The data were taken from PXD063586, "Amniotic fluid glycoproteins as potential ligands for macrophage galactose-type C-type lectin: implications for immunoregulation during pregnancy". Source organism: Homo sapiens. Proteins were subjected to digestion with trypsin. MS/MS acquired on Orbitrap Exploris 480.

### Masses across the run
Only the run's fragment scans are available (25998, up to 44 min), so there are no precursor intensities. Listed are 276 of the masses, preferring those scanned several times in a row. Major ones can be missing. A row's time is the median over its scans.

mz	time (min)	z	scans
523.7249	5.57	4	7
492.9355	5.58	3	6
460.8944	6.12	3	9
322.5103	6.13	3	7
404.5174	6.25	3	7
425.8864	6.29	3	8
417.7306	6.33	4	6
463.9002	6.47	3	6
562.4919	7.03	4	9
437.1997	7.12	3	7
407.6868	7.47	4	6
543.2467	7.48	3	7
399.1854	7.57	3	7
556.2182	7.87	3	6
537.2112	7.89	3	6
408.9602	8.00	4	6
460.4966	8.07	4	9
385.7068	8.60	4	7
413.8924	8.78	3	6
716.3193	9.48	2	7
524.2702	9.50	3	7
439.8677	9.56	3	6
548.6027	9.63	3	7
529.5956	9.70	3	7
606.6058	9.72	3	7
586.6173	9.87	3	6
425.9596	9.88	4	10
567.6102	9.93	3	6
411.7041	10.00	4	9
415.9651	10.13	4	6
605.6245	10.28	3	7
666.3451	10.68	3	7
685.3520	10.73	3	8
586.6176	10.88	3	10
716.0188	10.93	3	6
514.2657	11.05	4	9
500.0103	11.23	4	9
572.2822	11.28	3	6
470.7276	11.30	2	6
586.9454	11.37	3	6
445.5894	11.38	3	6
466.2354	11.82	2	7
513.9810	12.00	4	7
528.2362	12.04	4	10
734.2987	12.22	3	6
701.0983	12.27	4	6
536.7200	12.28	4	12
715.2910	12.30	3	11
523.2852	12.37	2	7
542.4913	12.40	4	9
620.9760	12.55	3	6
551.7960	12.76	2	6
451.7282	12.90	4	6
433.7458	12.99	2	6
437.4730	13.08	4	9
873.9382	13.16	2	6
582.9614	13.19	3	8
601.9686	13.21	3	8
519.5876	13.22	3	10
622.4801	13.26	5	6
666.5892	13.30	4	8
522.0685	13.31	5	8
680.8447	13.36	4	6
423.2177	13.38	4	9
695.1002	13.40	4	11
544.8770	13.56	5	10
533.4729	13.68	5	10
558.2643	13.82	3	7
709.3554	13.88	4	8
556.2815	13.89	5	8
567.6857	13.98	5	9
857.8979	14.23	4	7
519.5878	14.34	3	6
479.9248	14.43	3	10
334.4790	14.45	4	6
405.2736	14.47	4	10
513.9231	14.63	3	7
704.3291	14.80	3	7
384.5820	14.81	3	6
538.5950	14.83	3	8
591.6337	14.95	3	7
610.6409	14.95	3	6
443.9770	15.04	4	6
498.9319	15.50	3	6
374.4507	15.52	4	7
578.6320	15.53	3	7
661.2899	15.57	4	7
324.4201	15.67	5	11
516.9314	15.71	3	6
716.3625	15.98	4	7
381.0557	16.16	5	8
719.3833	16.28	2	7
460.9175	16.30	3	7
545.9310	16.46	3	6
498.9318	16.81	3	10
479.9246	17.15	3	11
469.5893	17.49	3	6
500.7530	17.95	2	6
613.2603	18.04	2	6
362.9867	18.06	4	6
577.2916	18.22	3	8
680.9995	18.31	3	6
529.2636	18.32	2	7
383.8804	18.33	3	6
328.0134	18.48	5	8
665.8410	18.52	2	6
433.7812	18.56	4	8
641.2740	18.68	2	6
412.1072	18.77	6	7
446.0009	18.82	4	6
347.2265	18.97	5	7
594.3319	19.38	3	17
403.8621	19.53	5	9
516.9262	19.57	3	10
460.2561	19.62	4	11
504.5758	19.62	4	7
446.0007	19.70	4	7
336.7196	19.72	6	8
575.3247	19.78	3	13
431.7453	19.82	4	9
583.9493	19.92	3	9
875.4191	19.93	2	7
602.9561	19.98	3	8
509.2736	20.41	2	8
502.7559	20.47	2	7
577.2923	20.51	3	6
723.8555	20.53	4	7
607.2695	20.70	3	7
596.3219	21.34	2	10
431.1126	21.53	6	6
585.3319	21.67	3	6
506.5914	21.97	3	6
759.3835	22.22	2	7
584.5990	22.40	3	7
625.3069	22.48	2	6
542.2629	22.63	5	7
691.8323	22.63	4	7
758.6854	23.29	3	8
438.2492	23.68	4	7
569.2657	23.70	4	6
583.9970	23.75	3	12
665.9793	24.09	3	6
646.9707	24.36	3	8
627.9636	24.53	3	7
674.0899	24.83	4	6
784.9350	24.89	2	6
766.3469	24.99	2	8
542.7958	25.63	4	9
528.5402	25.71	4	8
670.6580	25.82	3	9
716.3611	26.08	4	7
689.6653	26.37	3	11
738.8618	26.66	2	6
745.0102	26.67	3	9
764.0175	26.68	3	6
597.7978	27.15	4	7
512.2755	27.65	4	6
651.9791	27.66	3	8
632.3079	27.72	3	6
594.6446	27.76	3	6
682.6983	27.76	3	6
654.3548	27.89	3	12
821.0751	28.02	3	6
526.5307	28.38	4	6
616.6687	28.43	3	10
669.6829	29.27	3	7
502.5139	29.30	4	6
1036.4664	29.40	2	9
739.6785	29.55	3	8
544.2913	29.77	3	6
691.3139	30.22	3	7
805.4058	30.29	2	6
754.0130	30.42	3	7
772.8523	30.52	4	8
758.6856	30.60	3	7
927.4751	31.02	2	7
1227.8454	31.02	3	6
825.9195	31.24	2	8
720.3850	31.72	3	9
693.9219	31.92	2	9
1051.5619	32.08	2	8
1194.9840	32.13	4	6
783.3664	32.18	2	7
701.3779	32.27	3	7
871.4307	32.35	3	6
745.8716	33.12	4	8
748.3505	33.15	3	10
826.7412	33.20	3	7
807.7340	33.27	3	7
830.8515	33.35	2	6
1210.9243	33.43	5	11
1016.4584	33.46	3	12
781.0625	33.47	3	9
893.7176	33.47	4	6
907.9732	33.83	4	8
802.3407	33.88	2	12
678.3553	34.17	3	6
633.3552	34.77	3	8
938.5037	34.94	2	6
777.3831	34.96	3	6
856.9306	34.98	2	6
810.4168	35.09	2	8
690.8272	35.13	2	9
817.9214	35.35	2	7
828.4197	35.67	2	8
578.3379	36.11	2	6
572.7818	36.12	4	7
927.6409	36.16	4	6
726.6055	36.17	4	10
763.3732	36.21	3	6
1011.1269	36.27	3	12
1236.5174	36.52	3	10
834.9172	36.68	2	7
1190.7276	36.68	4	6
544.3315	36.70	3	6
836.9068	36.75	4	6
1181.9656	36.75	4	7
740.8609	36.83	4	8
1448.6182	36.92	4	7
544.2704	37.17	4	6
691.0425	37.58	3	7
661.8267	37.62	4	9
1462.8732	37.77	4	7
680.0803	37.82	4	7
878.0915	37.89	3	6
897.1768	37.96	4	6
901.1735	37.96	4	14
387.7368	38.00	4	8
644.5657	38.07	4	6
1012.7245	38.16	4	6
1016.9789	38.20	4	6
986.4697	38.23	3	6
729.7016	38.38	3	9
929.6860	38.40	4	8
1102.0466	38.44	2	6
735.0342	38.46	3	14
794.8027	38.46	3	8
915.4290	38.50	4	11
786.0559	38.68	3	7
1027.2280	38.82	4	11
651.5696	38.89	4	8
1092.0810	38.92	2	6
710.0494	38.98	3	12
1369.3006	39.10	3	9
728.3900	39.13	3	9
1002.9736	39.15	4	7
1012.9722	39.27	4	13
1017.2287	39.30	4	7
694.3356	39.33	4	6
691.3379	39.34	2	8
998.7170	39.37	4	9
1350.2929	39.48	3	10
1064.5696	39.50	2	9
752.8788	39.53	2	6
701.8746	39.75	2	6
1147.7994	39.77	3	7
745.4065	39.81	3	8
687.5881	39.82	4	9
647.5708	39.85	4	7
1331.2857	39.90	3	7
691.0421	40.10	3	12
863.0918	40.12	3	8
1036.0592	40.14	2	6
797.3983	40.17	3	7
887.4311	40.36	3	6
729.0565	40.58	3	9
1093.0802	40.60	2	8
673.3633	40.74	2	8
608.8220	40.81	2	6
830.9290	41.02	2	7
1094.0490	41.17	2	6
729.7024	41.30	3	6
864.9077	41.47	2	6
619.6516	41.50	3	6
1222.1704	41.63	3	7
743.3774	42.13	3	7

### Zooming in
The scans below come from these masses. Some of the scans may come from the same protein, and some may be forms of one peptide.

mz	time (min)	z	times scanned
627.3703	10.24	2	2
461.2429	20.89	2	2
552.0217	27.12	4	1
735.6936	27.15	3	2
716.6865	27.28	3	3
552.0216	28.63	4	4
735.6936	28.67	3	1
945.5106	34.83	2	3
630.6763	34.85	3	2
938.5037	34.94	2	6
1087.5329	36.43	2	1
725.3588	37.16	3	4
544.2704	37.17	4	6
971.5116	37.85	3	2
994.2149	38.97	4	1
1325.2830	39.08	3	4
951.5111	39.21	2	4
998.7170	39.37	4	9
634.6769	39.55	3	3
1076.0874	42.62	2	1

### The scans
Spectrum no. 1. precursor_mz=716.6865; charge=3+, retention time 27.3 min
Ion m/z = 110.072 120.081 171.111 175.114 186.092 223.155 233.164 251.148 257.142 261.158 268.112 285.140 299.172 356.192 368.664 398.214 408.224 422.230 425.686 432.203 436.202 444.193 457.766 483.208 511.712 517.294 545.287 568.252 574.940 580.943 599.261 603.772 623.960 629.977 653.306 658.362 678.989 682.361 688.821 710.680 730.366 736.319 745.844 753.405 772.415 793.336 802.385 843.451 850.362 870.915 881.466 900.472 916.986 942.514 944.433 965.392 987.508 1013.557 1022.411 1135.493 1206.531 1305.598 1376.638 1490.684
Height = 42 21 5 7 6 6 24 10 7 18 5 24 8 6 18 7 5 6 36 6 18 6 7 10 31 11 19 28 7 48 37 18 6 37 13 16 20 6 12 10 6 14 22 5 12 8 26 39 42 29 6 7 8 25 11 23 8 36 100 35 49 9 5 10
Peptide: IFFHLNAVALGDGGHYTC[Carbamidomethyl]R 99%
Source protein: Alpha-1B-glycoprotein (A1BG, P04217)
Fragment annotation: 1022.41 y(9) | 1206.53 y(11) | 580.94 y(16)+++ | 110.07 imm. H | 850.36 y(7) | 843.45 b(7) | 599.26 y(4) | 425.69 y(7)++ | 1013.56 b(9) | 1135.49 y(10) | 511.71 y(9)++ | 870.92 y(16)++ | 568.25 y(10)++ | 802.39 y(15)++ | 942.51 b(8) | 233.16 a(2) | 965.39 y(8) | 745.84 y(14)++ | 120.08 imm. F | 678.99 y(18)+++ | 545.29 b(4) | 261.16 b(2) | 368.66 y(5)++ | 603.77 y(11)++ | 436.20 y(3) | 736.32 y(5) | 653.31 y(12)++ | 772.42 b(6) | 688.82 y(13)++ | 517.29 a(4) | 710.68 prec-H2O+++ | 1490.68 y(14) | 251.15 internal HL | 1305.60 y(12) | 793.34 y(6) | 299.17 internal LNA | 432.20 internal FFH | 356.19 internal NAVA | 422.23 b(7)++ | 223.16 internal HL-CO | 408.22 b(3) | 1376.64 y(13) | 171.11 internal AV

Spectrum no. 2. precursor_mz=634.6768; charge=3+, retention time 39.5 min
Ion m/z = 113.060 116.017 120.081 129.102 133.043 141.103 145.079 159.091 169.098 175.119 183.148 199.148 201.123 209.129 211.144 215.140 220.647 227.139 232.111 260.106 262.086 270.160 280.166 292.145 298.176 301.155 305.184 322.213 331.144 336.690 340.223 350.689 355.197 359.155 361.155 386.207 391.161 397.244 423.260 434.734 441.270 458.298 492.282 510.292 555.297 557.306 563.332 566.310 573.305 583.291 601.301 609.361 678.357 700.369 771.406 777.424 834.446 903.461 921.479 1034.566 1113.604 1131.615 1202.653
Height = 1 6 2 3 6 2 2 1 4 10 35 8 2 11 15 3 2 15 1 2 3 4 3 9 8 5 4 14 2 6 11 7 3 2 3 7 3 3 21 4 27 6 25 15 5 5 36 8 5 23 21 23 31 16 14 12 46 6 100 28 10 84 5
Peptide: [Delta:H(2)C(2)]-VTLTC[Carbamidomethyl]VAPLSGVDFQLR 85%
Source protein: Alpha-1B-glycoprotein (A1BG, P04217)
Fragment annotation: 921.48 y(8) | 1131.62 y(10) | 834.45 y(7) | 563.33 y(4) | 183.15 internal PL-CO | 678.36 y(5) | 1034.57 y(9) | 441.27 b(4) | 583.29 b(5)-H2O | 601.30 b(5) | 423.26 b(4)-H2O | 700.37 b(6) | 211.14 internal PL | 227.14 b(2) | 322.21 b(3)-H2O | 771.41 b(7) | 777.42 y(6) | 340.22 b(3) | 209.13 b(2)-H2O | 175.12 y(1) | 1113.60 y(10)-H2O | 566.31 y(10)++ | 298.18 internal PLS | 903.46 y(8)-H2O | 133.04 imm. C(cam) | 557.31 y(10)-H2O++ | 573.31 a(5) | 1202.65 y(11) | 169.10 internal AP | 355.20 internal PLSG | 391.16 internal DFQ | 280.17 internal PLS-H2O | 262.09 internal TC[Carbamidomethyl] | 215.14 internal TL | 361.16 internal TC[Carbamidomethyl]V | 260.11 internal C[Carbamidomethyl]V | 120.08 imm. F | 141.10 internal AP-CO | 331.14 internal C[Carbamidomethyl]VA | 201.12 internal LS | 359.16 internal SGVD | 232.11 internal C[Carbamidomethyl]V-CO

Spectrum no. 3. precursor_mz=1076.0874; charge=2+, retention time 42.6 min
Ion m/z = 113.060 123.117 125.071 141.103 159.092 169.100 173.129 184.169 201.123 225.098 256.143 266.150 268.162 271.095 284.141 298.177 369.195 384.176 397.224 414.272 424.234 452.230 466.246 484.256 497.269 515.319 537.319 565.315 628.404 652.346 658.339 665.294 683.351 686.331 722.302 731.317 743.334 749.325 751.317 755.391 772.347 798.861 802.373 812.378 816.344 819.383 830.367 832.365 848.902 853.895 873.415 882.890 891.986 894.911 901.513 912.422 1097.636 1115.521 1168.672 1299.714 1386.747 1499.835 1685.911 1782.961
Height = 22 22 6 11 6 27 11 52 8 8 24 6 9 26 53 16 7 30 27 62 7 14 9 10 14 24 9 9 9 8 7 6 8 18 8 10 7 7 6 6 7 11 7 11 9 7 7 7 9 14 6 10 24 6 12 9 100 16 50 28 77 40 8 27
Peptide: SLPAPWLSMAPVSWITPGLK 99%
Source protein: Alpha-1B-glycoprotein (A1BG, P04217)
Fragment annotation: 1097.64 y(10) | 1386.75 y(13) | 414.27 y(4) | 284.14 internal PW | 1168.67 y(11) | 1499.84 y(14) | 1299.71 y(12) | 1782.96 y(16) | 397.22 internal PWL | 891.99 y(16)++ | 515.32 y(5) | 256.14 internal PW-CO | 686.33 internal PWLSMA | 298.18 b(3) | 452.23 internal PAPW | 901.51 y(8) | 173.13 a(2) | 484.26 internal PWLS | 565.32 internal PAPWL | 628.40 y(6) | 652.35 b(6) | 1685.91 y(15) | 201.12 b(2) | 159.09 imm. W | 266.15 internal PAP

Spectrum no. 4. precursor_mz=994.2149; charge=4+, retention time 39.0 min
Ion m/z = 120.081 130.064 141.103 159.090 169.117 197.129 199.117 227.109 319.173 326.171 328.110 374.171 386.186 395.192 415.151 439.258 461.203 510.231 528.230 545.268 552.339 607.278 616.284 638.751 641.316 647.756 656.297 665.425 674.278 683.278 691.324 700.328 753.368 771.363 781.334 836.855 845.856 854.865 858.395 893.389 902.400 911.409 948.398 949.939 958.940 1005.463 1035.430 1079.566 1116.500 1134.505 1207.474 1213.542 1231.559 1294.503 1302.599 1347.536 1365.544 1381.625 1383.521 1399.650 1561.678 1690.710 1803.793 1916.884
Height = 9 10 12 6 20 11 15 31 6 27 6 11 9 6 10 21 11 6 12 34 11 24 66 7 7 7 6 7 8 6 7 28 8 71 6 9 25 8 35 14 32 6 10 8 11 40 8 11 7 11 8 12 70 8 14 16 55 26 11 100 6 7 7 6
Peptide: LHDN[Ammonia-loss]QNGWSGDSAPVELILSDETLPAPEFSPEPESGR 30% / LHDNQN[Ammonia-loss]GWSGDSAPVELILSDETLPAPEFSPEPESGR 30% / LHDNQ[Ammonia-loss]NGWSGDSAPVELILSDETLPAPEFSPEPESGR 10%
The site of the modification is ambiguous.
Source protein: Alpha-1B-glycoprotein (A1BG, P04217), if the peptide is right
Fragment annotation for the first candidate: 1399.65 y(13) | 771.36 y(7) | 1231.56 y(11) | 616.28 y(11)++ | 1365.54 b(13) | 1005.46 y(9) | 858.40 y(8) | 545.27 y(5) | 902.40 b(17)++ | 700.33 y(13)++ | 326.17 internal PVE | 1381.63 y(13)-H2O | 845.86 b(16)++ | 607.28 y(11)-H2O++ | 439.26 internal PVEL | 1347.54 b(13)-H2O | 1302.60 y(12) | 893.39 b(17)-H2O++ | 1213.54 y(11)-H2O | 374.17 internal PEF | 552.34 internal PVELI | 958.94 b(18)++ | 461.20 internal PEFS | 1134.51 y(10) | 197.13 internal PV | 948.40 b(8) | 386.19 y(7)++ | 836.86 b(16)-H2O++ | 120.08 imm. F | 1035.43 b(9) | 1294.50 b(12) | 949.94 b(18)-H2O++ | 674.28 b(13)-H2O++ | 1207.47 b(11) | 1803.79 b(17) | 1690.71 b(16) | 665.43 internal PVELIL | 647.76 b(12)++ | 691.32 y(13)-H2O++ | 638.75 b(12)-H2O++ | 1561.68 b(15) | 683.28 b(13)++ | 781.33 b(15)++ | 159.09 imm. W | 656.30 y(6)-H2O | 395.19 internal PAPE | 319.17 y(3) | 1916.88 b(18)

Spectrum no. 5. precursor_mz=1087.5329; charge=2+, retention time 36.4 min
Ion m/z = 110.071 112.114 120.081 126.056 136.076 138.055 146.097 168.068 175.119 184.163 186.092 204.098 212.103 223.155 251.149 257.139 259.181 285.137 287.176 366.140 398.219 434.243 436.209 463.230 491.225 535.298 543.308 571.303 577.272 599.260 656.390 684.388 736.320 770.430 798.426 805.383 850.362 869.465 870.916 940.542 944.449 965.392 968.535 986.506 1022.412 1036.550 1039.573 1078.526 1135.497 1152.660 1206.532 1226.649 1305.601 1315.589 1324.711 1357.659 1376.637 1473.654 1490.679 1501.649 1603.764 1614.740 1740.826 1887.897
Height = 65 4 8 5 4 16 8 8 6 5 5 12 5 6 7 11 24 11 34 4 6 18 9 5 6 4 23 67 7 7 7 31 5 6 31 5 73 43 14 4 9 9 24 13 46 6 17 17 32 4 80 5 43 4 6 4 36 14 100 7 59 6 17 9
Relative to scan 1, this peptide measures about 26.01 Da heavier. Recurring here: scan 1's y(8), y(9), y(10), y(11), y(12), y(13), y(14) and y(16)++. Shifted by that mass: scan 1's b(2) to 287.18, b(3) to 434.24, b(4) to 571.30, b(6) to 798.43, b(7) to 869.47.
Peptide: [Delta:H(2)C(2)]-IFFHLNAVALGDGGHYTC[Carbamidomethyl]R 90%
Source protein: Alpha-1B-glycoprotein (A1BG, P04217)
Fragment annotation: 1490.68 y(14) | 1206.53 y(11) | 850.36 y(7) | 571.30 b(4) | 110.07 imm. H | 1603.76 y(15) | 1022.41 y(9) | 1305.60 y(12) | 869.47 b(7) | 1376.64 y(13) | 287.18 b(2) | 1135.50 y(10) | 798.43 b(6) | 684.39 b(5) | 259.18 a(2) | 968.54 b(8) | 543.31 a(4) | 434.24 b(3) | 1039.57 b(9) | 1078.53 prec-H2O++ | 1740.83 y(16) | 870.92 y(16)++ | 1473.65 y(14)-NH3 | 285.14 internal FH | 257.14 internal FH-CO | 1887.90 y(17) | 965.39 y(8) | 944.45 y(17)++ | 120.08 imm. F | 656.39 a(5) | 251.15 internal HL | 599.26 y(4) | 398.22 internal FHL | 1324.71 b(12) | 223.16 internal HL-CO | 770.43 a(6) | 175.12 y(1) | 736.32 y(5) | 940.54 a(8) | 136.08 imm. Y | 112.11 a(1) | 1152.66 b(10)

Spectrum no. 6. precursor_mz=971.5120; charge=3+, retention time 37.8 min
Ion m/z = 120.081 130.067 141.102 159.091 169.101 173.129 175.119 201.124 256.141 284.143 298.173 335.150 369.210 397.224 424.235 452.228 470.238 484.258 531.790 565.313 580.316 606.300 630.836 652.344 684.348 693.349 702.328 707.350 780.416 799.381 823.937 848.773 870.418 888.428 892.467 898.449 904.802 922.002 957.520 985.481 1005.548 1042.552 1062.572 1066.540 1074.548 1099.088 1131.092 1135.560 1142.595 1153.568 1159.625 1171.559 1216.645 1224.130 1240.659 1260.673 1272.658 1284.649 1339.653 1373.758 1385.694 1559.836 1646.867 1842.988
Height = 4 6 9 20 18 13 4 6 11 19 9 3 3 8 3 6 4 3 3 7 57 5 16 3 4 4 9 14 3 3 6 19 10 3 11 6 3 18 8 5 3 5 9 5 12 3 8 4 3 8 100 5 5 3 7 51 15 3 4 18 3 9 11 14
Relative to scan 3, the neutral mass is about 761.35 Da heavier. Shared peaks include that scan's b(2), b(3) and b(6). Moved by the same mass, divided by the ion's charge: that scan's y(16)++ to 1272.66 (y(22)++ here).
Peptide: SLPAPWLSM[Oxidation]APVSWITPGLK[Carbamidomethyl]TTAVC[Carbamidomethyl]R 90%
Source protein: Alpha-1B-glycoprotein (A1BG, P04217)
Fragment annotation: 1159.63 y(10) | 580.32 y(10)++ | 1260.67 y(11) | 159.09 imm. W | 1373.76 y(12) | 922.00 y(16)++ | 630.84 y(11)++ | 1272.66 y(22)++ | 1842.99 y(16) | 707.35 y(6) | 173.13 a(2) | 1074.55 y(19)++ | 1646.87 y(14) | 892.47 y(7) | 702.33 internal PWLSM[Oxidation]A | 298.17 b(3) | 1559.84 y(13) | 1062.57 y(9) | 957.52 y(17)++ | 397.22 internal PWL | 1131.09 y(20)++ | 1240.66 y(22)-CH4SO++ | 565.31 internal PAPWL | 823.94 y(14)++ | 201.12 b(2) | 452.23 internal PAPW | 1042.55 y(19)-CH4SO++ | 606.30 y(5) | 175.12 y(1) | 470.24 internal PVSW | 904.80 y(24)+++ | 531.79 y(9)++ | 484.26 internal PWLS | 1142.60 y(10)-NH3 | 1005.55 y(8) | 1224.13 y(21)++ | 780.42 y(13)++ | 652.34 b(6) | 1099.09 y(20)-CH4SO++ | 369.21 b(4) | 335.15 y(2)

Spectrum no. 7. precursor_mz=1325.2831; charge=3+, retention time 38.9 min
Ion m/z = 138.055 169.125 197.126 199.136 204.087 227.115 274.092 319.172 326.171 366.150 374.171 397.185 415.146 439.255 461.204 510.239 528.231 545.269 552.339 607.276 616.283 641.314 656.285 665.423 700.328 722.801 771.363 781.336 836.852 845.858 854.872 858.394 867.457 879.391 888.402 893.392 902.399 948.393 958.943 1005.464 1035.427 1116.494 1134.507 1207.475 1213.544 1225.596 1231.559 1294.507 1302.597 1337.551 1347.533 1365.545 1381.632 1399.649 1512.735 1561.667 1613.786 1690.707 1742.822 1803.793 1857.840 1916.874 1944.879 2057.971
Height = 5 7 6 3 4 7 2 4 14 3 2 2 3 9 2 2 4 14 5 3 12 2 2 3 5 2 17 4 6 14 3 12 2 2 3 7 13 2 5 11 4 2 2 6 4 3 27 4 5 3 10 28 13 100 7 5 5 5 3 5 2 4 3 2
Peptide: LHDNQN[Ammonia-loss]GWSGDSAPVELILSDETLPAPEFSPEPESGR 30% / LHDN[Ammonia-loss]QNGWSGDSAPVELILSDETLPAPEFSPEPESGR 30% / LHDNQ[Ammonia-loss]NGWSGDSAPVELILSDETLPAPEFSPEPESGR 10%
The site of the modification is ambiguous.
Source protein: Alpha-1B-glycoprotein (A1BG, P04217), if the peptide is right
Fragment annotation for the first candidate: 1399.65 y(13) | 1365.55 b(13) | 1231.56 y(11) | 771.36 y(7) | 845.86 b(16)++ | 545.27 y(5) | 326.17 internal PVE | 1381.63 y(13)-H2O | 902.40 b(17)++ | 616.28 y(11)++ | 858.39 y(8) | 1005.46 y(9) | 1347.53 b(13)-H2O | 439.26 internal PVEL | 893.39 b(17)-H2O++ | 1512.74 y(14) | 1207.48 b(11) | 836.85 b(16)-H2O++ | 1302.60 y(12) | 958.94 b(18)++ | 552.34 internal PVELI | 1561.67 b(15) | 1803.79 b(17) | 700.33 y(13)++ | 1613.79 y(15) | 1690.71 b(16) | 1294.51 b(12) | 781.34 b(15)++ | 1035.43 b(9) | 1916.87 b(18) | 1213.54 y(11)-H2O | 319.17 y(3) | 607.28 y(11)-H2O++ | 1944.88 y(18) | 1337.55 a(13) | 665.42 internal PVELIL | 1742.82 y(16) | 374.17 internal PEF | 948.39 b(8) | 722.80 b(14)-H2O++ | 461.20 internal PEFS | 1857.84 y(17) | 1134.51 y(10) | 2057.97 y(19)

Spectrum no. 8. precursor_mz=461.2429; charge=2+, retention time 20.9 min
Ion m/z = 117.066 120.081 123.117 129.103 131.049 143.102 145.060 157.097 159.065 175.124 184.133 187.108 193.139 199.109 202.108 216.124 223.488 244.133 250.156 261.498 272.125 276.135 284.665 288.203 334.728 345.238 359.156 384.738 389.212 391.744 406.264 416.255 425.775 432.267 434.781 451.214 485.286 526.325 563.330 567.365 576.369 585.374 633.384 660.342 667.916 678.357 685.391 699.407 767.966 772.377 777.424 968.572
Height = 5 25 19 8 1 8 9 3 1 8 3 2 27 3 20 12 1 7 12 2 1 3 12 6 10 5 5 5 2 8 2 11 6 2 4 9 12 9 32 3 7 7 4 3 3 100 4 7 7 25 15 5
Against scan 2, the neutral mass is about 980.54 Da lighter. The peaks in common include scan 2's y(4), y(5) and y(6).
Peptide: SGVDFQLR 98%
Source protein: Alpha-1B-glycoprotein (A1BG, P04217)
Fragment annotation: 678.36 y(5) | 563.33 y(4) | 120.08 imm. F | 777.42 y(6) | 416.26 y(3) | 145.06 b(2) | 129.10 internal GV-CO | 244.13 b(3) | 288.20 y(2) | 359.16 b(4) | 117.07 a(2) | 660.34 y(5)-H2O | 276.14 internal FQ | 157.10 internal GV | 389.21 y(6)++ | 272.13 internal GVD

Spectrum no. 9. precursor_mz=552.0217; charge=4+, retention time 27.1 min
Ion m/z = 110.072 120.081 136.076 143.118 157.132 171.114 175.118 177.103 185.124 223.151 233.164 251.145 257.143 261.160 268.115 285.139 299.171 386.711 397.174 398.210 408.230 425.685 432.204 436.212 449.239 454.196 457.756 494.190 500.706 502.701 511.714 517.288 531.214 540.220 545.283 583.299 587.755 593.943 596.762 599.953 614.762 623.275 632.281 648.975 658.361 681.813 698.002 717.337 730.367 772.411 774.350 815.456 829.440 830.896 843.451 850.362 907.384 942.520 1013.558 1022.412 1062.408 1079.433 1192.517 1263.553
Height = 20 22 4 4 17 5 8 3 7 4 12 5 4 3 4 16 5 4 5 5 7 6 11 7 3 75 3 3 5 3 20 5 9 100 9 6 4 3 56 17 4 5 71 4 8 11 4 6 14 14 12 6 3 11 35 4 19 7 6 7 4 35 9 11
Relative to scan 1, the neutral mass is about 57.02 Da heavier. Shared peaks include scan 1's b(2), b(3), b(4), b(6), b(7), b(8) and b(9). Moved by the same mass, divided by the ion's charge: scan 1's y(5)++ to 397.17, y(6) to 850.36, y(7) to 907.38, y(7)++ to 454.20, y(8) to 1022.41.
Peptide: IFFHLNAVALGDGGH[Carbamidomethyl]YTC[Carbamidomethyl]R 70%
Source protein: Alpha-1B-glycoprotein (A1BG, P04217), if the peptide is right
Fragment annotation: 540.22 y(9)++ | 454.20 y(7)++ | 632.28 y(11)++ | 596.76 y(10)++ | 843.45 b(7) | 1079.43 y(9) | 120.08 imm. F | 511.71 y(8)++ | 110.07 imm. H | 907.38 y(7) | 599.95 y(16)+++ | 772.41 b(6) | 233.16 a(2) | 774.35 y(14)++ | 432.20 internal FFH | 681.81 y(12)++ | 830.90 y(15)++ | 1263.55 y(11) | 545.28 b(4) | 1192.52 y(10) | 531.21 y(9)-H2O++ | 175.12 y(1) | 408.23 b(3) | 1022.41 y(8) | 942.52 b(8) | 717.34 y(13)++ | 815.46 a(7) | 425.69 y(6)++ | 1013.56 b(9) | 623.28 y(11)-H2O++ | 171.11 internal AV | 397.17 y(5)++ | 517.29 a(4) | 299.17 internal LNA | 698.00 y(18)+++ | 1062.41 y(9)-NH3 | 143.12 internal AV-CO | 136.08 imm. Y | 648.98 y(17)+++ | 587.76 y(10)-H2O++ | 386.71 b(6)++ | 850.36 y(6) | 502.70 y(8)-H2O++ | 261.16 b(2)

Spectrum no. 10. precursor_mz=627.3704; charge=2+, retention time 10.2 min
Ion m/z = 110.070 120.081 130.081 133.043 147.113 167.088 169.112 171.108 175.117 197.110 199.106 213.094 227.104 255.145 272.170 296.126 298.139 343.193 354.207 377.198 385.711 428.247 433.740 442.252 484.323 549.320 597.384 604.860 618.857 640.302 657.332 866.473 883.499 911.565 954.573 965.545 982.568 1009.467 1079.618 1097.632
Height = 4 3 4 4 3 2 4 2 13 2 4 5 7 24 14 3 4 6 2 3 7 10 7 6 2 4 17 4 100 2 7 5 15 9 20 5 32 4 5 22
Peptide: RGEK[Carbamidomethyl]ELLVPR 60% / RGEKE[Carbamidomethyl]LLVPR 15%
The site of the modification is ambiguous.
Source protein: Alpha-1B-glycoprotein (A1BG, P04217), if the peptide is right
Fragment annotation for the first candidate: 618.86 prec-NH3++ | 982.57 b(8) | 255.15 y(2)-NH3 | 1097.63 y(9) | 954.57 a(8) | 883.50 b(7) | 272.17 y(2) | 175.12 y(1) | 428.25 internal K[Carbamidomethyl]EL | 911.57 y(7) | 657.33 b(5) | 385.71 b(6)++ | 433.74 b(7)-NH3++ | 442.25 b(7)++ | 1079.62 b(9) | 965.55 b(8)-NH3 | 866.47 b(7)-NH3 | 549.32 y(9)++ | 377.20 b(6)-NH3++ | 640.30 b(5)-NH3 | 484.32 y(4)

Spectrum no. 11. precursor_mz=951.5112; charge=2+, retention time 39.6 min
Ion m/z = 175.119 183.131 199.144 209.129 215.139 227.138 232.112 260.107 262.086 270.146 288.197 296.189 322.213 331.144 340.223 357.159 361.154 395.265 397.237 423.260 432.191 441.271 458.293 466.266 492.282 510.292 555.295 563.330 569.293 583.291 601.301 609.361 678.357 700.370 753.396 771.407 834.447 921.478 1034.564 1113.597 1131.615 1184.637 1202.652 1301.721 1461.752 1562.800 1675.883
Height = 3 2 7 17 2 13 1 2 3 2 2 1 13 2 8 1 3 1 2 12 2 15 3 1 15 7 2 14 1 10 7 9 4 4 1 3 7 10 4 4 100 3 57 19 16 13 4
Same neutral mass as scan 2, at another charge and at about the same time. The peaks in common include scan 2's y(1), y(4), y(5), y(7), y(8), y(9), y(10) and y(11).
Peptide: [Delta:H(2)C(2)]-VTLTC[Carbamidomethyl]VAPLSGVDFQLR 80%
Source protein: Alpha-1B-glycoprotein (A1BG, P04217), if the peptide is right
Fragment annotation: 1131.62 y(10) | 1202.65 y(11) | 1301.72 y(12) | 209.13 b(2)-H2O | 1461.75 y(13) | 441.27 b(4) | 563.33 y(4) | 227.14 b(2) | 322.21 b(3)-H2O | 1562.80 y(14) | 423.26 b(4)-H2O | 921.48 y(8) | 583.29 b(5)-H2O | 340.22 b(3) | 199.14 a(2) | 601.30 b(5) | 834.45 y(7) | 1113.60 y(10)-H2O | 700.37 b(6) | 1675.88 y(15) | 678.36 y(5) | 1034.56 y(9) | 1184.64 y(11)-H2O | 771.41 b(7) | 175.12 y(1) | 361.15 internal TC[Carbamidomethyl]V | 262.09 internal TC[Carbamidomethyl] | 215.14 internal TL | 260.11 internal C[Carbamidomethyl]V | 432.19 internal TC[Carbamidomethyl]VA | 331.14 internal C[Carbamidomethyl]VA | 232.11 internal C[Carbamidomethyl]V-CO | 753.40 b(7)-H2O | 569.29 internal PLSGVD

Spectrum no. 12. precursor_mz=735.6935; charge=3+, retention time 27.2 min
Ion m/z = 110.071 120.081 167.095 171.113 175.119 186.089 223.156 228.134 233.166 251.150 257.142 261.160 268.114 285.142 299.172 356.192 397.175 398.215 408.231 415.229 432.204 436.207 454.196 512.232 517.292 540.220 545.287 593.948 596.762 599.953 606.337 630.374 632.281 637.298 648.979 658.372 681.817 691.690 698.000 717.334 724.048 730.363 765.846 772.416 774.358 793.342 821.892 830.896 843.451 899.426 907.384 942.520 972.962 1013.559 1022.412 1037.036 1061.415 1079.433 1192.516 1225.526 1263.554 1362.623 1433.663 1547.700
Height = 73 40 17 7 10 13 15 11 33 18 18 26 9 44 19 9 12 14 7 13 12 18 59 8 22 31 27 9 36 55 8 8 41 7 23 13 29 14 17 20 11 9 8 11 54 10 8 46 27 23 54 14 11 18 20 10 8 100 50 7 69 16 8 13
Compared with scan 1, this peptide measures about 57.02 Da heavier. The peaks in common include scan 1's b(2), b(3), b(4), b(6), b(7), b(8) and b(9). Moved by the same mass, divided by the ion's charge: scan 1's y(5) to 793.34, y(5)++ to 397.18, y(7) to 907.38, y(7)++ to 454.20, y(8) to 1022.41.
Peptide: IFFHLNAVALGDGGH[Carbamidomethyl]YTC[Carbamidomethyl]R 70%
Source protein: Alpha-1B-glycoprotein (A1BG, P04217), if the peptide is right
Fragment annotation: 1079.43 y(9) | 110.07 imm. H | 1263.55 y(11) | 454.20 y(7)++ | 599.95 y(16)+++ | 907.38 y(7) | 774.36 y(14)++ | 1192.52 y(10) | 830.90 y(15)++ | 632.28 y(11)++ | 120.08 imm. F | 596.76 y(10)++ | 233.17 a(2) | 540.22 y(9)++ | 681.82 y(12)++ | 545.29 b(4) | 843.45 b(7) | 261.16 b(2) | 648.98 y(17)+++ | 899.43 y(16)++ | 517.29 a(4) | 1022.41 y(8) | 717.33 y(13)++ | 299.17 internal LNA | 1013.56 b(9) | 251.15 internal HL | 698.00 y(18)+++ | 1362.62 y(12) | 223.16 internal HL-CO | 942.52 b(8) | 658.37 b(5) | 1547.70 y(14) | 186.09 internal NA | 432.20 internal FFH | 397.18 y(5)++ | 972.96 y(17)++ | 772.42 b(6) | 228.13 internal LN | 175.12 y(1) | 793.34 y(5) | 356.19 internal NAVA | 1433.66 y(13) | 765.85 y(14)-NH3++ | 1061.42 y(9)-H2O | 630.37 a(5) | 821.89 y(15)-H2O++ | 171.11 internal AV | 408.23 b(3)

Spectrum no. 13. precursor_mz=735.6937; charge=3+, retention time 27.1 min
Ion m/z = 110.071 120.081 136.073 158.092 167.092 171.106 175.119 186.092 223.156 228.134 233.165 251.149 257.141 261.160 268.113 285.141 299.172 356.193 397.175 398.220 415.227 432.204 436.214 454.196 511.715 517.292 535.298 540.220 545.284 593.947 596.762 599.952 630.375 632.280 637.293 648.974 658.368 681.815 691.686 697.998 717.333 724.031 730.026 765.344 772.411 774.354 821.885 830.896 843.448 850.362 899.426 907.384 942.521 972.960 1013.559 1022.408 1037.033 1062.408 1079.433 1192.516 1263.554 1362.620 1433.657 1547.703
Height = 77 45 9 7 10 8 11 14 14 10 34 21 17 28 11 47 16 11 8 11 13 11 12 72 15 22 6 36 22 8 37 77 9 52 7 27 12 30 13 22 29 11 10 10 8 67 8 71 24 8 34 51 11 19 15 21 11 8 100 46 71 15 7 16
Compared with scan 1, this peptide measures about 57.02 Da heavier. Recurring here: scan 1's b(2), b(4), b(6), b(7), b(8) and b(9). Moved by the same mass, divided by the ion's charge: scan 1's y(5)++ to 397.18, y(6) to 850.36, y(7) to 907.38, y(7)++ to 454.20, y(8) to 1022.41.
Peptide: IFFHLNAVALGDGGH[Carbamidomethyl]YTC[Carbamidomethyl]R 70%
Source protein: Alpha-1B-glycoprotein (A1BG, P04217), if the peptide is right
Fragment annotation: 1079.43 y(9) | 599.95 y(16)+++ | 110.07 imm. H | 454.20 y(7)++ | 830.90 y(15)++ | 1263.55 y(11) | 774.35 y(14)++ | 632.28 y(11)++ | 907.38 y(7) | 1192.52 y(10) | 120.08 imm. F | 596.76 y(10)++ | 540.22 y(9)++ | 233.17 a(2) | 899.43 y(16)++ | 681.82 y(12)++ | 717.33 y(13)++ | 261.16 b(2) | 648.97 y(17)+++ | 843.45 b(7) | 545.28 b(4) | 698.00 y(18)+++ | 517.29 a(4) | 1022.41 y(8) | 251.15 internal HL | 972.96 y(17)++ | 1547.70 y(14) | 299.17 internal LNA | 1362.62 y(12) | 1013.56 b(9) | 223.16 internal HL-CO | 658.37 b(5) | 432.20 internal FFH | 942.52 b(8) | 175.12 y(1) | 356.19 internal NAVA | 398.22 internal FHL | 228.13 internal LN | 765.34 y(14)-H2O++ | 136.07 imm. Y | 630.38 a(5) | 821.89 y(15)-H2O++ | 772.41 b(6) | 1062.41 y(9)-NH3 | 397.18 y(5)++ | 850.36 y(6) | 158.09 y(1)-NH3 | 1433.66 y(13)

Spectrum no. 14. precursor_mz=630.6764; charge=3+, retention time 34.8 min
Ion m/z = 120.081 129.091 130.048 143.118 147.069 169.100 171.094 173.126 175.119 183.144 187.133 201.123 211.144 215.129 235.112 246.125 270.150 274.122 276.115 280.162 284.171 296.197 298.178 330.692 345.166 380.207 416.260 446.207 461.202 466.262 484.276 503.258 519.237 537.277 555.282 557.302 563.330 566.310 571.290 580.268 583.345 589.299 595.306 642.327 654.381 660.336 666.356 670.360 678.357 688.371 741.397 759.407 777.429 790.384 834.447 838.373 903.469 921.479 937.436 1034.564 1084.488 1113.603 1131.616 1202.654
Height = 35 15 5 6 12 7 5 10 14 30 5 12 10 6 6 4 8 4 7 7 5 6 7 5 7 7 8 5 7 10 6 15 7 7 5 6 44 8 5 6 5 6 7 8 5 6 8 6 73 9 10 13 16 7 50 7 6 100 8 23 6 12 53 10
Against scan 2, this peptide measures about 12.00 Da lighter. Shared peaks include that scan's y(5), y(6), y(7), y(8), y(9), y(10), y(10)++ and y(11). Shifted by that mass: scan 2's b(5) to 589.30, b(6) to 688.37, b(7) to 759.41.
Peptide: VTLTC[Propionamide]VAPLSGVDFQLR 75%
Source protein: Alpha-1B-glycoprotein (A1BG, P04217), if the peptide is right
Fragment annotation: 921.48 y(8) | 678.36 y(5) | 1131.62 y(10) | 834.45 y(7) | 563.33 y(4) | 120.08 imm. F | 1034.56 y(9) | 777.43 y(6) | 175.12 y(1) | 759.41 b(7) | 1113.60 b(11) | 201.12 b(2) | 741.40 b(7)-H2O | 1202.65 y(11) | 173.13 a(2) | 211.14 internal PL | 688.37 b(6) | 566.31 y(10)++ | 416.26 y(3) | 298.18 internal PLS | 380.21 y(6)-H2O++ | 670.36 b(6)-H2O | 589.30 b(5) | 557.30 y(10)-H2O++ | 296.20 b(3)-H2O | 903.47 y(8)-H2O | 571.29 b(5)-H2O | 446.21 internal TC[Propionamide]VA | 274.12 internal C[Propionamide]V

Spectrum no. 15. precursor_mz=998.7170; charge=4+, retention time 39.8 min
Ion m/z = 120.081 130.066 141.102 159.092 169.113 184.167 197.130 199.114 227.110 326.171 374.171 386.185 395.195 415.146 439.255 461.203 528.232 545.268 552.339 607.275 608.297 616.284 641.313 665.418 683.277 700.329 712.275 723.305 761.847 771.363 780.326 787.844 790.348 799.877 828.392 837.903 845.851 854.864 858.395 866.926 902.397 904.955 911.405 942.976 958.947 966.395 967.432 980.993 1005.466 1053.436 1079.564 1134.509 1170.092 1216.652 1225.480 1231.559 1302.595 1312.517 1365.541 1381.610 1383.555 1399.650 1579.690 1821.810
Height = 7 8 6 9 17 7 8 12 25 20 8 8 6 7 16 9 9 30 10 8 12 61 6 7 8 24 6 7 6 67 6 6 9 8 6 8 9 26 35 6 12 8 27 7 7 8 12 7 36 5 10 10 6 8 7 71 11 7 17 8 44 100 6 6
Peptide: LHDNQN[Deamidated]GWSGDSAPVELILSDETLPAPEFSPEPESGR 80% / LHDN[Deamidated]QNGWSGDSAPVELILSDETLPAPEFSPEPESGR 15%
The site of the modification is ambiguous.
Source protein: Alpha-1B-glycoprotein (A1BG, P04217)
Fragment annotation for the first candidate: 1399.65 y(13) | 1231.56 y(11) | 771.36 y(7) | 616.28 y(11)++ | 1383.56 b(13) | 1005.47 y(9) | 858.40 y(8) | 545.27 y(5) | 911.41 b(17)++ | 854.86 b(16)++ | 700.33 y(13)++ | 326.17 internal PVE | 1365.54 b(13)-H2O | 439.26 internal PVEL | 902.40 b(17)-H2O++ | 1302.60 y(12) | 1134.51 y(10) | 552.34 internal PVELI | 159.09 imm. W | 845.85 b(16)-H2O++ | 461.20 internal PEFS | 790.35 b(15)++ | 683.28 b(13)-H2O++ | 607.28 y(11)-H2O++ | 386.19 y(7)++ | 197.13 internal PV | 374.17 internal PEF | 1312.52 b(12) | 120.08 imm. F | 958.95 b(18)-H2O++ | 723.31 b(6) | 1225.48 b(11) | 780.33 b(7) | 1579.69 b(15) | 1821.81 b(17) | 395.20 internal PAPE | 1053.44 b(9)

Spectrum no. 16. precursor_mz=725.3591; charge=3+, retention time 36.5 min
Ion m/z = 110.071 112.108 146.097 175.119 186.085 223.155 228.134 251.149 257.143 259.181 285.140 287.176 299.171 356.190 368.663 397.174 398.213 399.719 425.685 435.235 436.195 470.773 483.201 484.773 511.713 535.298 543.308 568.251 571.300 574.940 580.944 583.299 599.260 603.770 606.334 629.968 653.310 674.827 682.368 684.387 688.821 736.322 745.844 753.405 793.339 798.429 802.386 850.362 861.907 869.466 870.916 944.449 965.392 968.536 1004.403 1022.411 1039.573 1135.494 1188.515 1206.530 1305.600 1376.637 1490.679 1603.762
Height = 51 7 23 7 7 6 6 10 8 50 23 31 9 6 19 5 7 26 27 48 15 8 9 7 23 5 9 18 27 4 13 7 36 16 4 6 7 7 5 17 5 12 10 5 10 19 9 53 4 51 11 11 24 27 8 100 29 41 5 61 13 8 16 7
The same neutral mass as scan 5, in a different charge state and at about the same time. The peaks in common include scan 5's y(10), y(11), y(12), y(13), y(14), y(15), y(16)++ and y(17)++.
Peptide: [Delta:H(2)C(2)]-IFFHLNAVALGDGGHYTC[Carbamidomethyl]R 85%
Source protein: Alpha-1B-glycoprotein (A1BG, P04217)
Fragment annotation: 1022.41 y(9) | 1206.53 y(11) | 850.36 y(7) | 869.47 b(7) | 110.07 imm. H | 259.18 a(2) | 435.24 b(7)++ | 1135.49 y(10) | 599.26 y(4) | 287.18 b(2) | 1039.57 b(9) | 571.30 b(4) | 425.69 y(7)++ | 968.54 b(8) | 399.72 b(6)++ | 965.39 y(8) | 511.71 y(9)++ | 368.66 y(5)++ | 798.43 b(6) | 568.25 y(10)++ | 684.39 b(5) | 1490.68 y(14) | 603.77 y(11)++ | 436.20 y(3) | 580.94 y(16)+++ | 1305.60 y(12) | 736.32 y(5) | 944.45 y(17)++ | 870.92 y(16)++ | 793.34 y(6) | 745.84 y(14)++ | 251.15 internal HL | 802.39 y(15)++ | 299.17 internal LNA | 543.31 a(4) | 483.20 y(8)++ | 1004.40 y(9)-H2O | 1376.64 y(13) | 186.09 internal NA | 653.31 y(12)++ | 1603.76 y(15) | 175.12 y(1) | 484.77 b(8)++ | 223.16 internal HL-CO | 356.19 internal NAVA | 629.97 y(17)+++ | 228.13 internal LN | 1188.52 y(11)-H2O | 397.17 y(6)++ | 688.82 y(13)++ | 682.37 b(13)-H2O++ | 861.91 y(16)-H2O++

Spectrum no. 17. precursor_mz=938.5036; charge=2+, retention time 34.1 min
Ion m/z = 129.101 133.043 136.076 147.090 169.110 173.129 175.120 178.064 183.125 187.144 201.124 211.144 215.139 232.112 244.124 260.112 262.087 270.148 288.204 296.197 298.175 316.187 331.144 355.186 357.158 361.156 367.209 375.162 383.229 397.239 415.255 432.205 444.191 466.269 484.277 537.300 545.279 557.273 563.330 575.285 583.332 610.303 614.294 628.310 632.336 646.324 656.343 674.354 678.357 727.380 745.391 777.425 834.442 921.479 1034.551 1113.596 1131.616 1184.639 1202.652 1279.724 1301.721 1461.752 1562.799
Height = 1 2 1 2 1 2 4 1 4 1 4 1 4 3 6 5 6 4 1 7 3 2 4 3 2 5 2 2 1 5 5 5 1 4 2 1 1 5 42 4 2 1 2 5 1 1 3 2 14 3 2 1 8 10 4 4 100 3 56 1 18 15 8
Relative to scan 2, the neutral mass is about 26.02 Da lighter. Shared peaks include scan 2's y(1), y(4), y(5), y(6), y(7), y(8), y(10) and y(11). Moved by the same mass: that scan's b(2) to 201.12, b(4) to 415.26, b(5) to 575.29, b(6) to 674.35, b(7) to 745.39.
Peptide: VTLTC[Carbamidomethyl]VAPLSGVDFQLR 99%
Source protein: Alpha-1B-glycoprotein (A1BG, P04217)
Fragment annotation: 1131.62 y(10) | 1202.65 y(11) | 563.33 y(4) | 1301.72 y(12) | 1461.75 y(13) | 678.36 y(5) | 921.48 y(8) | 834.44 y(7) | 1562.80 y(14) | 296.20 b(3)-H2O | 262.09 internal TC[Carbamidomethyl] | 361.16 internal TC[Carbamidomethyl]V | 415.26 b(4) | 557.27 b(5)-H2O | 201.12 b(2) | 175.12 y(1) | 575.29 b(5) | 1113.60 y(10)-H2O | 331.14 internal C[Carbamidomethyl]VA | 215.14 internal TL | 656.34 b(6)-H2O | 298.18 internal PLS | 727.38 b(7)-H2O | 1184.64 y(11)-H2O | 133.04 imm. C(cam) | 316.19 internal TLT | 745.39 b(7) | 173.13 a(2) | 674.35 b(6) | 187.14 internal TL-CO | 288.20 y(2) | 777.43 y(6) | 211.14 internal PL

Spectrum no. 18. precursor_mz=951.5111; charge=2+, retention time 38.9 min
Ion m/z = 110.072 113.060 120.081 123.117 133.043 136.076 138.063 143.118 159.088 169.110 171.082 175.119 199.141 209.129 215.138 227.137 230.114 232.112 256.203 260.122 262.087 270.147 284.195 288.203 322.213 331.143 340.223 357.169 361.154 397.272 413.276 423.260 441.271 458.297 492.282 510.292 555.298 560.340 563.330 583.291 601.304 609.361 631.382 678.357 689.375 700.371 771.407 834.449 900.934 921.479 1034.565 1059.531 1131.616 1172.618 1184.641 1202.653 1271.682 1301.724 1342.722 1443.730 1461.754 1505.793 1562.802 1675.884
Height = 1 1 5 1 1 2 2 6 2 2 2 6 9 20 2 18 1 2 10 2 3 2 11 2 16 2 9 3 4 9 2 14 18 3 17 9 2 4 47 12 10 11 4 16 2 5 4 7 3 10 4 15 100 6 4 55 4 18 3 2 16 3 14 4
The same neutral mass as scan 2, in a different charge state. Recurring here: that scan's y(1), y(4), y(5), y(7), y(8), y(9), y(10) and y(11).
Peptide: [Delta:H(2)C(2)]-VTLTC[Carbamidomethyl]VAPLSGVDFQLR 85%
Source protein: Alpha-1B-glycoprotein (A1BG, P04217)
Fragment annotation: 1131.62 y(10) | 1202.65 y(11) | 563.33 y(4) | 209.13 b(2)-H2O | 1301.72 y(12) | 227.14 b(2) | 441.27 b(4) | 1461.75 y(13) | 678.36 y(5) | 322.21 b(3)-H2O | 423.26 b(4)-H2O | 1562.80 y(14) | 583.29 b(5)-H2O | 921.48 y(8) | 601.30 b(5) | 340.22 b(3) | 834.45 y(7) | 175.12 y(1) | 700.37 b(6) | 120.08 imm. F | 1675.88 y(15) | 361.15 internal TC[Carbamidomethyl]V | 1184.64 y(11)-H2O | 771.41 b(7) | 1034.57 y(9) | 262.09 internal TC[Carbamidomethyl] | 215.14 internal TL | 1443.73 y(13)-H2O | 331.14 internal C[Carbamidomethyl]VA | 288.20 y(2) | 413.28 a(4) | 133.04 imm. C(cam)

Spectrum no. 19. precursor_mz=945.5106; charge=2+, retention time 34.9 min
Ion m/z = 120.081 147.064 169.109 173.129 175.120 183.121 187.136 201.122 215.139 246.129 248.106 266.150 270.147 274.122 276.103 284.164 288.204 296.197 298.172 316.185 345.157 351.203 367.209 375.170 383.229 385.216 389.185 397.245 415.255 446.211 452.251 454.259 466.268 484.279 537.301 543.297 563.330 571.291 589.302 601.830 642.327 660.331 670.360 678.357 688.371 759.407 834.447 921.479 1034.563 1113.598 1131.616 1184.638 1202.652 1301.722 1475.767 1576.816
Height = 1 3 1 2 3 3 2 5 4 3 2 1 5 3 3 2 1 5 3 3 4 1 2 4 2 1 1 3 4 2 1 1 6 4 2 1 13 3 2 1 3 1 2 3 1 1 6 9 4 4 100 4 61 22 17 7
Against scan 17, the neutral mass is about 14.01 Da heavier. The peaks in common include that scan's y(2), y(4), y(5), y(7), y(8), y(10), y(11) and y(12). Shifted by that mass: that scan's b(5) to 589.30, b(6) to 688.37, b(7) to 759.41, y(13) to 1475.77, y(14) to 1576.82.
Peptide: VTLTC[Propionamide]VAPLSGVDFQLR 90%
Source protein: Alpha-1B-glycoprotein (A1BG, P04217)
Fragment annotation: 1131.62 y(10) | 1202.65 y(11) | 1301.72 y(12) | 1475.77 y(13) | 563.33 y(4) | 921.48 y(8) | 1576.82 y(14) | 834.45 y(7) | 296.20 b(3)-H2O | 201.12 b(2) | 415.26 b(4) | 1113.60 b(11) | 345.16 internal C[Propionamide]VA | 1184.64 y(11)-H2O | 215.14 internal TL | 1034.56 y(9) | 375.17 internal TC[Propionamide]V | 175.12 y(1) | 274.12 internal C[Propionamide]V | 678.36 y(5) | 397.25 b(4)-H2O | 571.29 b(5)-H2O | 276.10 internal TC[Propionamide] | 246.13 internal C[Propionamide]V-CO | 316.19 internal TLT | 670.36 b(6)-H2O | 589.30 b(5) | 173.13 a(2) | 248.11 internal TC[Propionamide]-CO | 601.83 y(11)++ | 389.19 internal LTC[Propionamide] | 759.41 b(7) | 120.08 imm. F | 688.37 b(6) | 288.20 y(2)

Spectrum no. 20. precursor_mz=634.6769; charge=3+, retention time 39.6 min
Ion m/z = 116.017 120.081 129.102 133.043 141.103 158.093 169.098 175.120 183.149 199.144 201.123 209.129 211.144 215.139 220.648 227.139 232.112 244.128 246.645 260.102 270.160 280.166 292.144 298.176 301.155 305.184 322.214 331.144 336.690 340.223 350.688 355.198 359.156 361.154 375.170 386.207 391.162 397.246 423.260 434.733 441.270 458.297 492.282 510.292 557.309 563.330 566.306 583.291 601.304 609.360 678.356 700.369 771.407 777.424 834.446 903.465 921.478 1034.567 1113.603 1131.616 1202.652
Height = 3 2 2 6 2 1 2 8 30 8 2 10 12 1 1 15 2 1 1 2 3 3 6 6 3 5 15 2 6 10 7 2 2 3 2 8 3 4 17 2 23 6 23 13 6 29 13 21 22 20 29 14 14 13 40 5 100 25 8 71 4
Same precursor as scan 2 and at about the same time. The peaks in common include that scan's y(5), y(6), y(7), y(8), y(9), y(10), y(10)++ and y(11).
Peptide: [Delta:H(2)C(2)]-VTLTC[Carbamidomethyl]VAPLSGVDFQLR 85%
Source protein: Alpha-1B-glycoprotein (A1BG, P04217)
Fragment annotation: 921.48 y(8) | 1131.62 y(10) | 834.45 y(7) | 183.15 internal PL-CO | 563.33 y(4) | 678.36 y(5) | 1034.57 y(9) | 441.27 b(4) | 601.30 b(5) | 583.29 b(5)-H2O | 423.26 b(4)-H2O | 322.21 b(3)-H2O | 227.14 b(2) | 771.41 b(7) | 700.37 b(6) | 566.31 y(10)++ | 777.42 y(6) | 211.14 internal PL | 209.13 b(2)-H2O | 340.22 b(3) | 199.14 a(2) | 1113.60 y(10)-H2O | 175.12 y(1) | 298.18 internal PLS | 557.31 y(10)-H2O++ | 133.04 imm. C(cam) | 903.47 y(8)-H2O | 1202.65 y(11) | 280.17 internal PLS-H2O | 361.15 internal TC[Carbamidomethyl]V | 391.16 internal DFQ | 331.14 internal C[Carbamidomethyl]VA | 355.20 internal PLSG | 359.16 internal SGVD | 169.10 internal AP | 375.17 internal LTC[Carbamidomethyl] | 120.08 imm. F | 141.10 internal AP-CO | 201.12 internal LS | 215.14 internal TL | 158.09 y(1)-NH3 | 244.13 internal SGV

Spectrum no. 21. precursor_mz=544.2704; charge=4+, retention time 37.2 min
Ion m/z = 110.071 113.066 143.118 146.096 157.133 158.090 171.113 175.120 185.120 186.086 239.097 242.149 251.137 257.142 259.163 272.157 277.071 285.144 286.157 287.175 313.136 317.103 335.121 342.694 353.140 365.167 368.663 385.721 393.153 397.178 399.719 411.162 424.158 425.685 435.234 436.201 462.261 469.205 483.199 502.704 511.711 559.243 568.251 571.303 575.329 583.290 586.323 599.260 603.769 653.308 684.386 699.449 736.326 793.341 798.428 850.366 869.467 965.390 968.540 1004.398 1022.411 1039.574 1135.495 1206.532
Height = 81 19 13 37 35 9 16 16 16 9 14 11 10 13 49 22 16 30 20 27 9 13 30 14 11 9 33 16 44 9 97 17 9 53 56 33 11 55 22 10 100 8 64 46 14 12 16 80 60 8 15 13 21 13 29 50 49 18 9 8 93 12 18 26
Same neutral mass as scan 5, in a different charge state. Recurring here: scan 5's y(1), y(4), y(5), y(7), y(8), y(9), y(10) and y(11).
Peptide: [Delta:H(2)C(2)]-IFFHLNAVALGDGGHYTC[Carbamidomethyl]R 75%
Source protein: Alpha-1B-glycoprotein (A1BG, P04217), if the peptide is right
Fragment annotation: 511.71 y(9)++ | 399.72 b(6)++ | 1022.41 y(9) | 110.07 imm. H | 599.26 y(4) | 568.25 y(10)++ | 603.77 y(11)++ | 435.23 b(7)++ | 425.69 y(7)++ | 850.37 y(7) | 869.47 b(7) | 571.30 b(4) | 436.20 y(3) | 368.66 y(5)++ | 798.43 b(6) | 287.18 b(2) | 1206.53 y(11) | 483.20 y(8)++ | 736.33 y(5) | 286.16 b(4)++ | 1135.50 y(10) | 965.39 y(8) | 175.12 y(1) | 171.11 internal AV | 684.39 b(5) | 342.69 b(5)++ | 143.12 internal AV-CO | 793.34 y(6) | 1039.57 b(9) | 242.15 internal AVA | 502.70 y(9)-H2O++ | 968.54 b(8) | 158.09 y(1)-NH3 | 397.18 y(6)++ | 186.09 internal NA | 559.24 y(10)-H2O++ | 653.31 y(12)++ | 1004.40 y(9)-H2O

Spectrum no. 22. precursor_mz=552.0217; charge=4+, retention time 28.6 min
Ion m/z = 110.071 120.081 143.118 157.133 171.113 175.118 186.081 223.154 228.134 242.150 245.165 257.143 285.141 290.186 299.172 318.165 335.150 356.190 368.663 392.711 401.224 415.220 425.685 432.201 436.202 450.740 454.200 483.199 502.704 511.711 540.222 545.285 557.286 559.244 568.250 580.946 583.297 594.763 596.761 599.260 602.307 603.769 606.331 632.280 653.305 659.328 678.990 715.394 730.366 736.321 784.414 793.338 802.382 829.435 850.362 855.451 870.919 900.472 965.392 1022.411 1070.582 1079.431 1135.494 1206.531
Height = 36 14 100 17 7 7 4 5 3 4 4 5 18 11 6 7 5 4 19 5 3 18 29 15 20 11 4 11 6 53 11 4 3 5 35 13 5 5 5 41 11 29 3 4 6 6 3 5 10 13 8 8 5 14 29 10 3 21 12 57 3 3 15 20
Relative to scan 1, this peptide measures about 57.02 Da heavier. The peaks in common include scan 1's y(10)++, y(11), y(11)++, y(12)++, y(15)++, y(16)++, y(16)+++ and y(18)+++. Moved by the same mass, divided by the ion's charge: scan 1's b(4) to 602.31, b(6) to 829.44, b(7) to 900.47, b(7)++ to 450.74, b(9) to 1070.58.
Peptide: [Carbamidomethyl]-IFFHLNAVALGDGGHYTC[Carbamidomethyl]R 80% / IFFH[Carbamidomethyl]LNAVALGDGGHYTC[Carbamidomethyl]R 5%
The site of the modification is ambiguous.
Source protein: Alpha-1B-glycoprotein (A1BG, P04217)
Fragment annotation for the first candidate: 143.12 a(1) | 1022.41 y(9) | 511.71 y(9)++ | 599.26 y(4) | 110.07 imm. H | 568.25 y(10)++ | 850.36 y(7) | 603.77 y(11)++ | 425.69 y(7)++ | 900.47 b(7) | 436.20 y(3) | 1206.53 y(11) | 368.66 y(5)++ | 415.22 b(6)++ | 1135.49 y(10) | 432.20 internal FFH | 829.44 b(6) | 120.08 imm. F | 736.32 y(5) | 580.95 y(16)+++ | 965.39 y(8) | 450.74 b(7)++ | 290.19 a(2) | 483.20 y(8)++ | 602.31 b(4) | 793.34 y(6) | 175.12 y(1) | 171.11 b(1) | 502.70 y(9)-H2O++ | 653.31 y(12)++ | 299.17 internal LNA | 594.76 y(11)-H2O++ | 802.38 y(15)++ | 715.39 b(5) | 559.24 y(10)-H2O++ | 335.15 y(2) | 242.15 internal AVA | 545.29 internal FFHL | 356.19 internal NAVA | 870.92 y(16)++ | 228.13 internal LN | 678.99 y(18)+++ | 1070.58 b(9)

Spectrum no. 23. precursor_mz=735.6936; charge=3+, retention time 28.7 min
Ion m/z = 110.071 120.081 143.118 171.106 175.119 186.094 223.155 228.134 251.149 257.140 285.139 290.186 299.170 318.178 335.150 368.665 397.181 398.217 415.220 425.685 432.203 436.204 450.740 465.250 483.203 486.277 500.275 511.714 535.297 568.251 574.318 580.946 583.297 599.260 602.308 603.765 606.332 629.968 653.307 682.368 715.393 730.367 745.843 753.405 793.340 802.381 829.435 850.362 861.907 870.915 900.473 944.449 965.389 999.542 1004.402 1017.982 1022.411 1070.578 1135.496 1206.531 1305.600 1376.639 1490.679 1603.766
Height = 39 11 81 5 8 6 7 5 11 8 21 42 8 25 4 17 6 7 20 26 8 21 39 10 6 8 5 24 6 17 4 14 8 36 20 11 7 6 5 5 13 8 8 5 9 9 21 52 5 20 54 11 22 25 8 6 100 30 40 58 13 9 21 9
Relative to scan 1, this peptide measures about 57.02 Da heavier. Shared peaks include that scan's y(12), y(12)++, y(13), y(14), y(14)++, y(15)++, y(16)++ and y(16)+++. Shifted by that mass: that scan's b(2) to 318.18, b(3) to 465.25, b(4) to 602.31, b(6) to 829.44, b(7) to 900.47.
Peptide: [Carbamidomethyl]-IFFHLNAVALGDGGHYTC[Carbamidomethyl]R 85%
Source protein: Alpha-1B-glycoprotein (A1BG, P04217)
Fragment annotation: 1022.41 y(9) | 143.12 a(1) | 1206.53 y(11) | 900.47 b(7) | 850.36 y(7) | 290.19 a(2) | 1135.50 y(10) | 110.07 imm. H | 450.74 b(7)++ | 599.26 y(4) | 1070.58 b(9) | 425.69 y(7)++ | 999.54 b(8) | 318.18 b(2) | 511.71 y(9)++ | 965.39 y(8) | 1490.68 y(14) | 829.44 b(6) | 602.31 b(4) | 415.22 b(6)++ | 870.92 y(16)++ | 568.25 y(10)++ | 368.67 y(5)++ | 580.95 y(16)+++ | 715.39 b(5) | 1305.60 y(12) | 603.77 y(11)++ | 120.08 imm. F | 251.15 internal HL | 944.45 y(17)++ | 465.25 b(3) | 1376.64 y(13) | 793.34 y(6) | 802.38 y(15)++ | 1603.77 y(15) | 299.17 internal LNA | 745.84 y(14)++ | 175.12 y(1) | 1004.40 y(9)-H2O | 432.20 internal FFH | 223.16 internal HL-CO | 398.22 internal FHL | 1017.98 y(18)++ | 483.20 y(8)++ | 629.97 y(17)+++ | 653.31 y(12)++ | 500.28 b(8)++ | 861.91 y(16)-H2O++ | 228.13 internal LN | 574.32 a(4) | 335.15 y(2)

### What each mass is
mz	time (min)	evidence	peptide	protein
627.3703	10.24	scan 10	RGEK[Carbamidomethyl]ELLVPR (uncertain)	A1BG, if the peptide is right
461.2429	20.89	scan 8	SGVDFQLR	A1BG
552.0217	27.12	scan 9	IFFHLNAVALGDGGH[Carbamidomethyl]YTC[Carbamidomethyl]R (uncertain)	A1BG, if the peptide is right
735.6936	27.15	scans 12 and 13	IFFHLNAVALGDGGH[Carbamidomethyl]YTC[Carbamidomethyl]R (uncertain)	A1BG, if the peptide is right
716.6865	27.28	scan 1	IFFHLNAVALGDGGHYTC[Carbamidomethyl]R	A1BG
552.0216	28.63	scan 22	[Carbamidomethyl]-IFFHLNAVALGDGGHYTC[Carbamidomethyl]R (site uncertain)	A1BG
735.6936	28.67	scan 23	[Carbamidomethyl]-IFFHLNAVALGDGGHYTC[Carbamidomethyl]R	A1BG
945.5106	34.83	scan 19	VTLTC[Propionamide]VAPLSGVDFQLR	A1BG
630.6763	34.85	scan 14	VTLTC[Propionamide]VAPLSGVDFQLR (uncertain)	A1BG, if the peptide is right
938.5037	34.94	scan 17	VTLTC[Carbamidomethyl]VAPLSGVDFQLR	A1BG
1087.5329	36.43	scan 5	[Delta:H(2)C(2)]-IFFHLNAVALGDGGHYTC[Carbamidomethyl]R	A1BG
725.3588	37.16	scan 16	[Delta:H(2)C(2)]-IFFHLNAVALGDGGHYTC[Carbamidomethyl]R	A1BG
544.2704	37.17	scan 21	[Delta:H(2)C(2)]-IFFHLNAVALGDGGHYTC[Carbamidomethyl]R (uncertain)	A1BG, if the peptide is right
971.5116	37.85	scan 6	SLPAPWLSM[Oxidation]APVSWITPGLK[Carbamidomethyl]TTAVC[Carbamidomethyl]R	A1BG
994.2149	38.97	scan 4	LHDN[Ammonia-loss]QNGWSGDSAPVELILSDETLPAPEFSPEPESGR (only a guess)	A1BG, if the peptide is right
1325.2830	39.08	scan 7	LHDNQN[Ammonia-loss]GWSGDSAPVELILSDETLPAPEFSPEPESGR (only a guess)	A1BG, if the peptide is right
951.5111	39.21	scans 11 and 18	[Delta:H(2)C(2)]-VTLTC[Carbamidomethyl]VAPLSGVDFQLR	A1BG
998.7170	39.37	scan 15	LHDNQN[Deamidated]GWSGDSAPVELILSDETLPAPEFSPEPESGR (site uncertain)	A1BG
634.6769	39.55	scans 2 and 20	[Delta:H(2)C(2)]-VTLTC[Carbamidomethyl]VAPLSGVDFQLR	A1BG
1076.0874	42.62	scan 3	SLPAPWLSMAPVSWITPGLK	A1BG

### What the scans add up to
- Scans 1, 2, 3, 5, 6, 8, 15, 16, 17, 18, 19, 20, 22 and 23: 6 peptides of Alpha-1B-glycoprotein (A1BG, P04217). These scans cover residues 115-140, 228-244, 262-280 and 283-319 of its 495 residues. Scans 4, 7, 9, 10, 11, 12, 13, 14 and 21 may belong here too.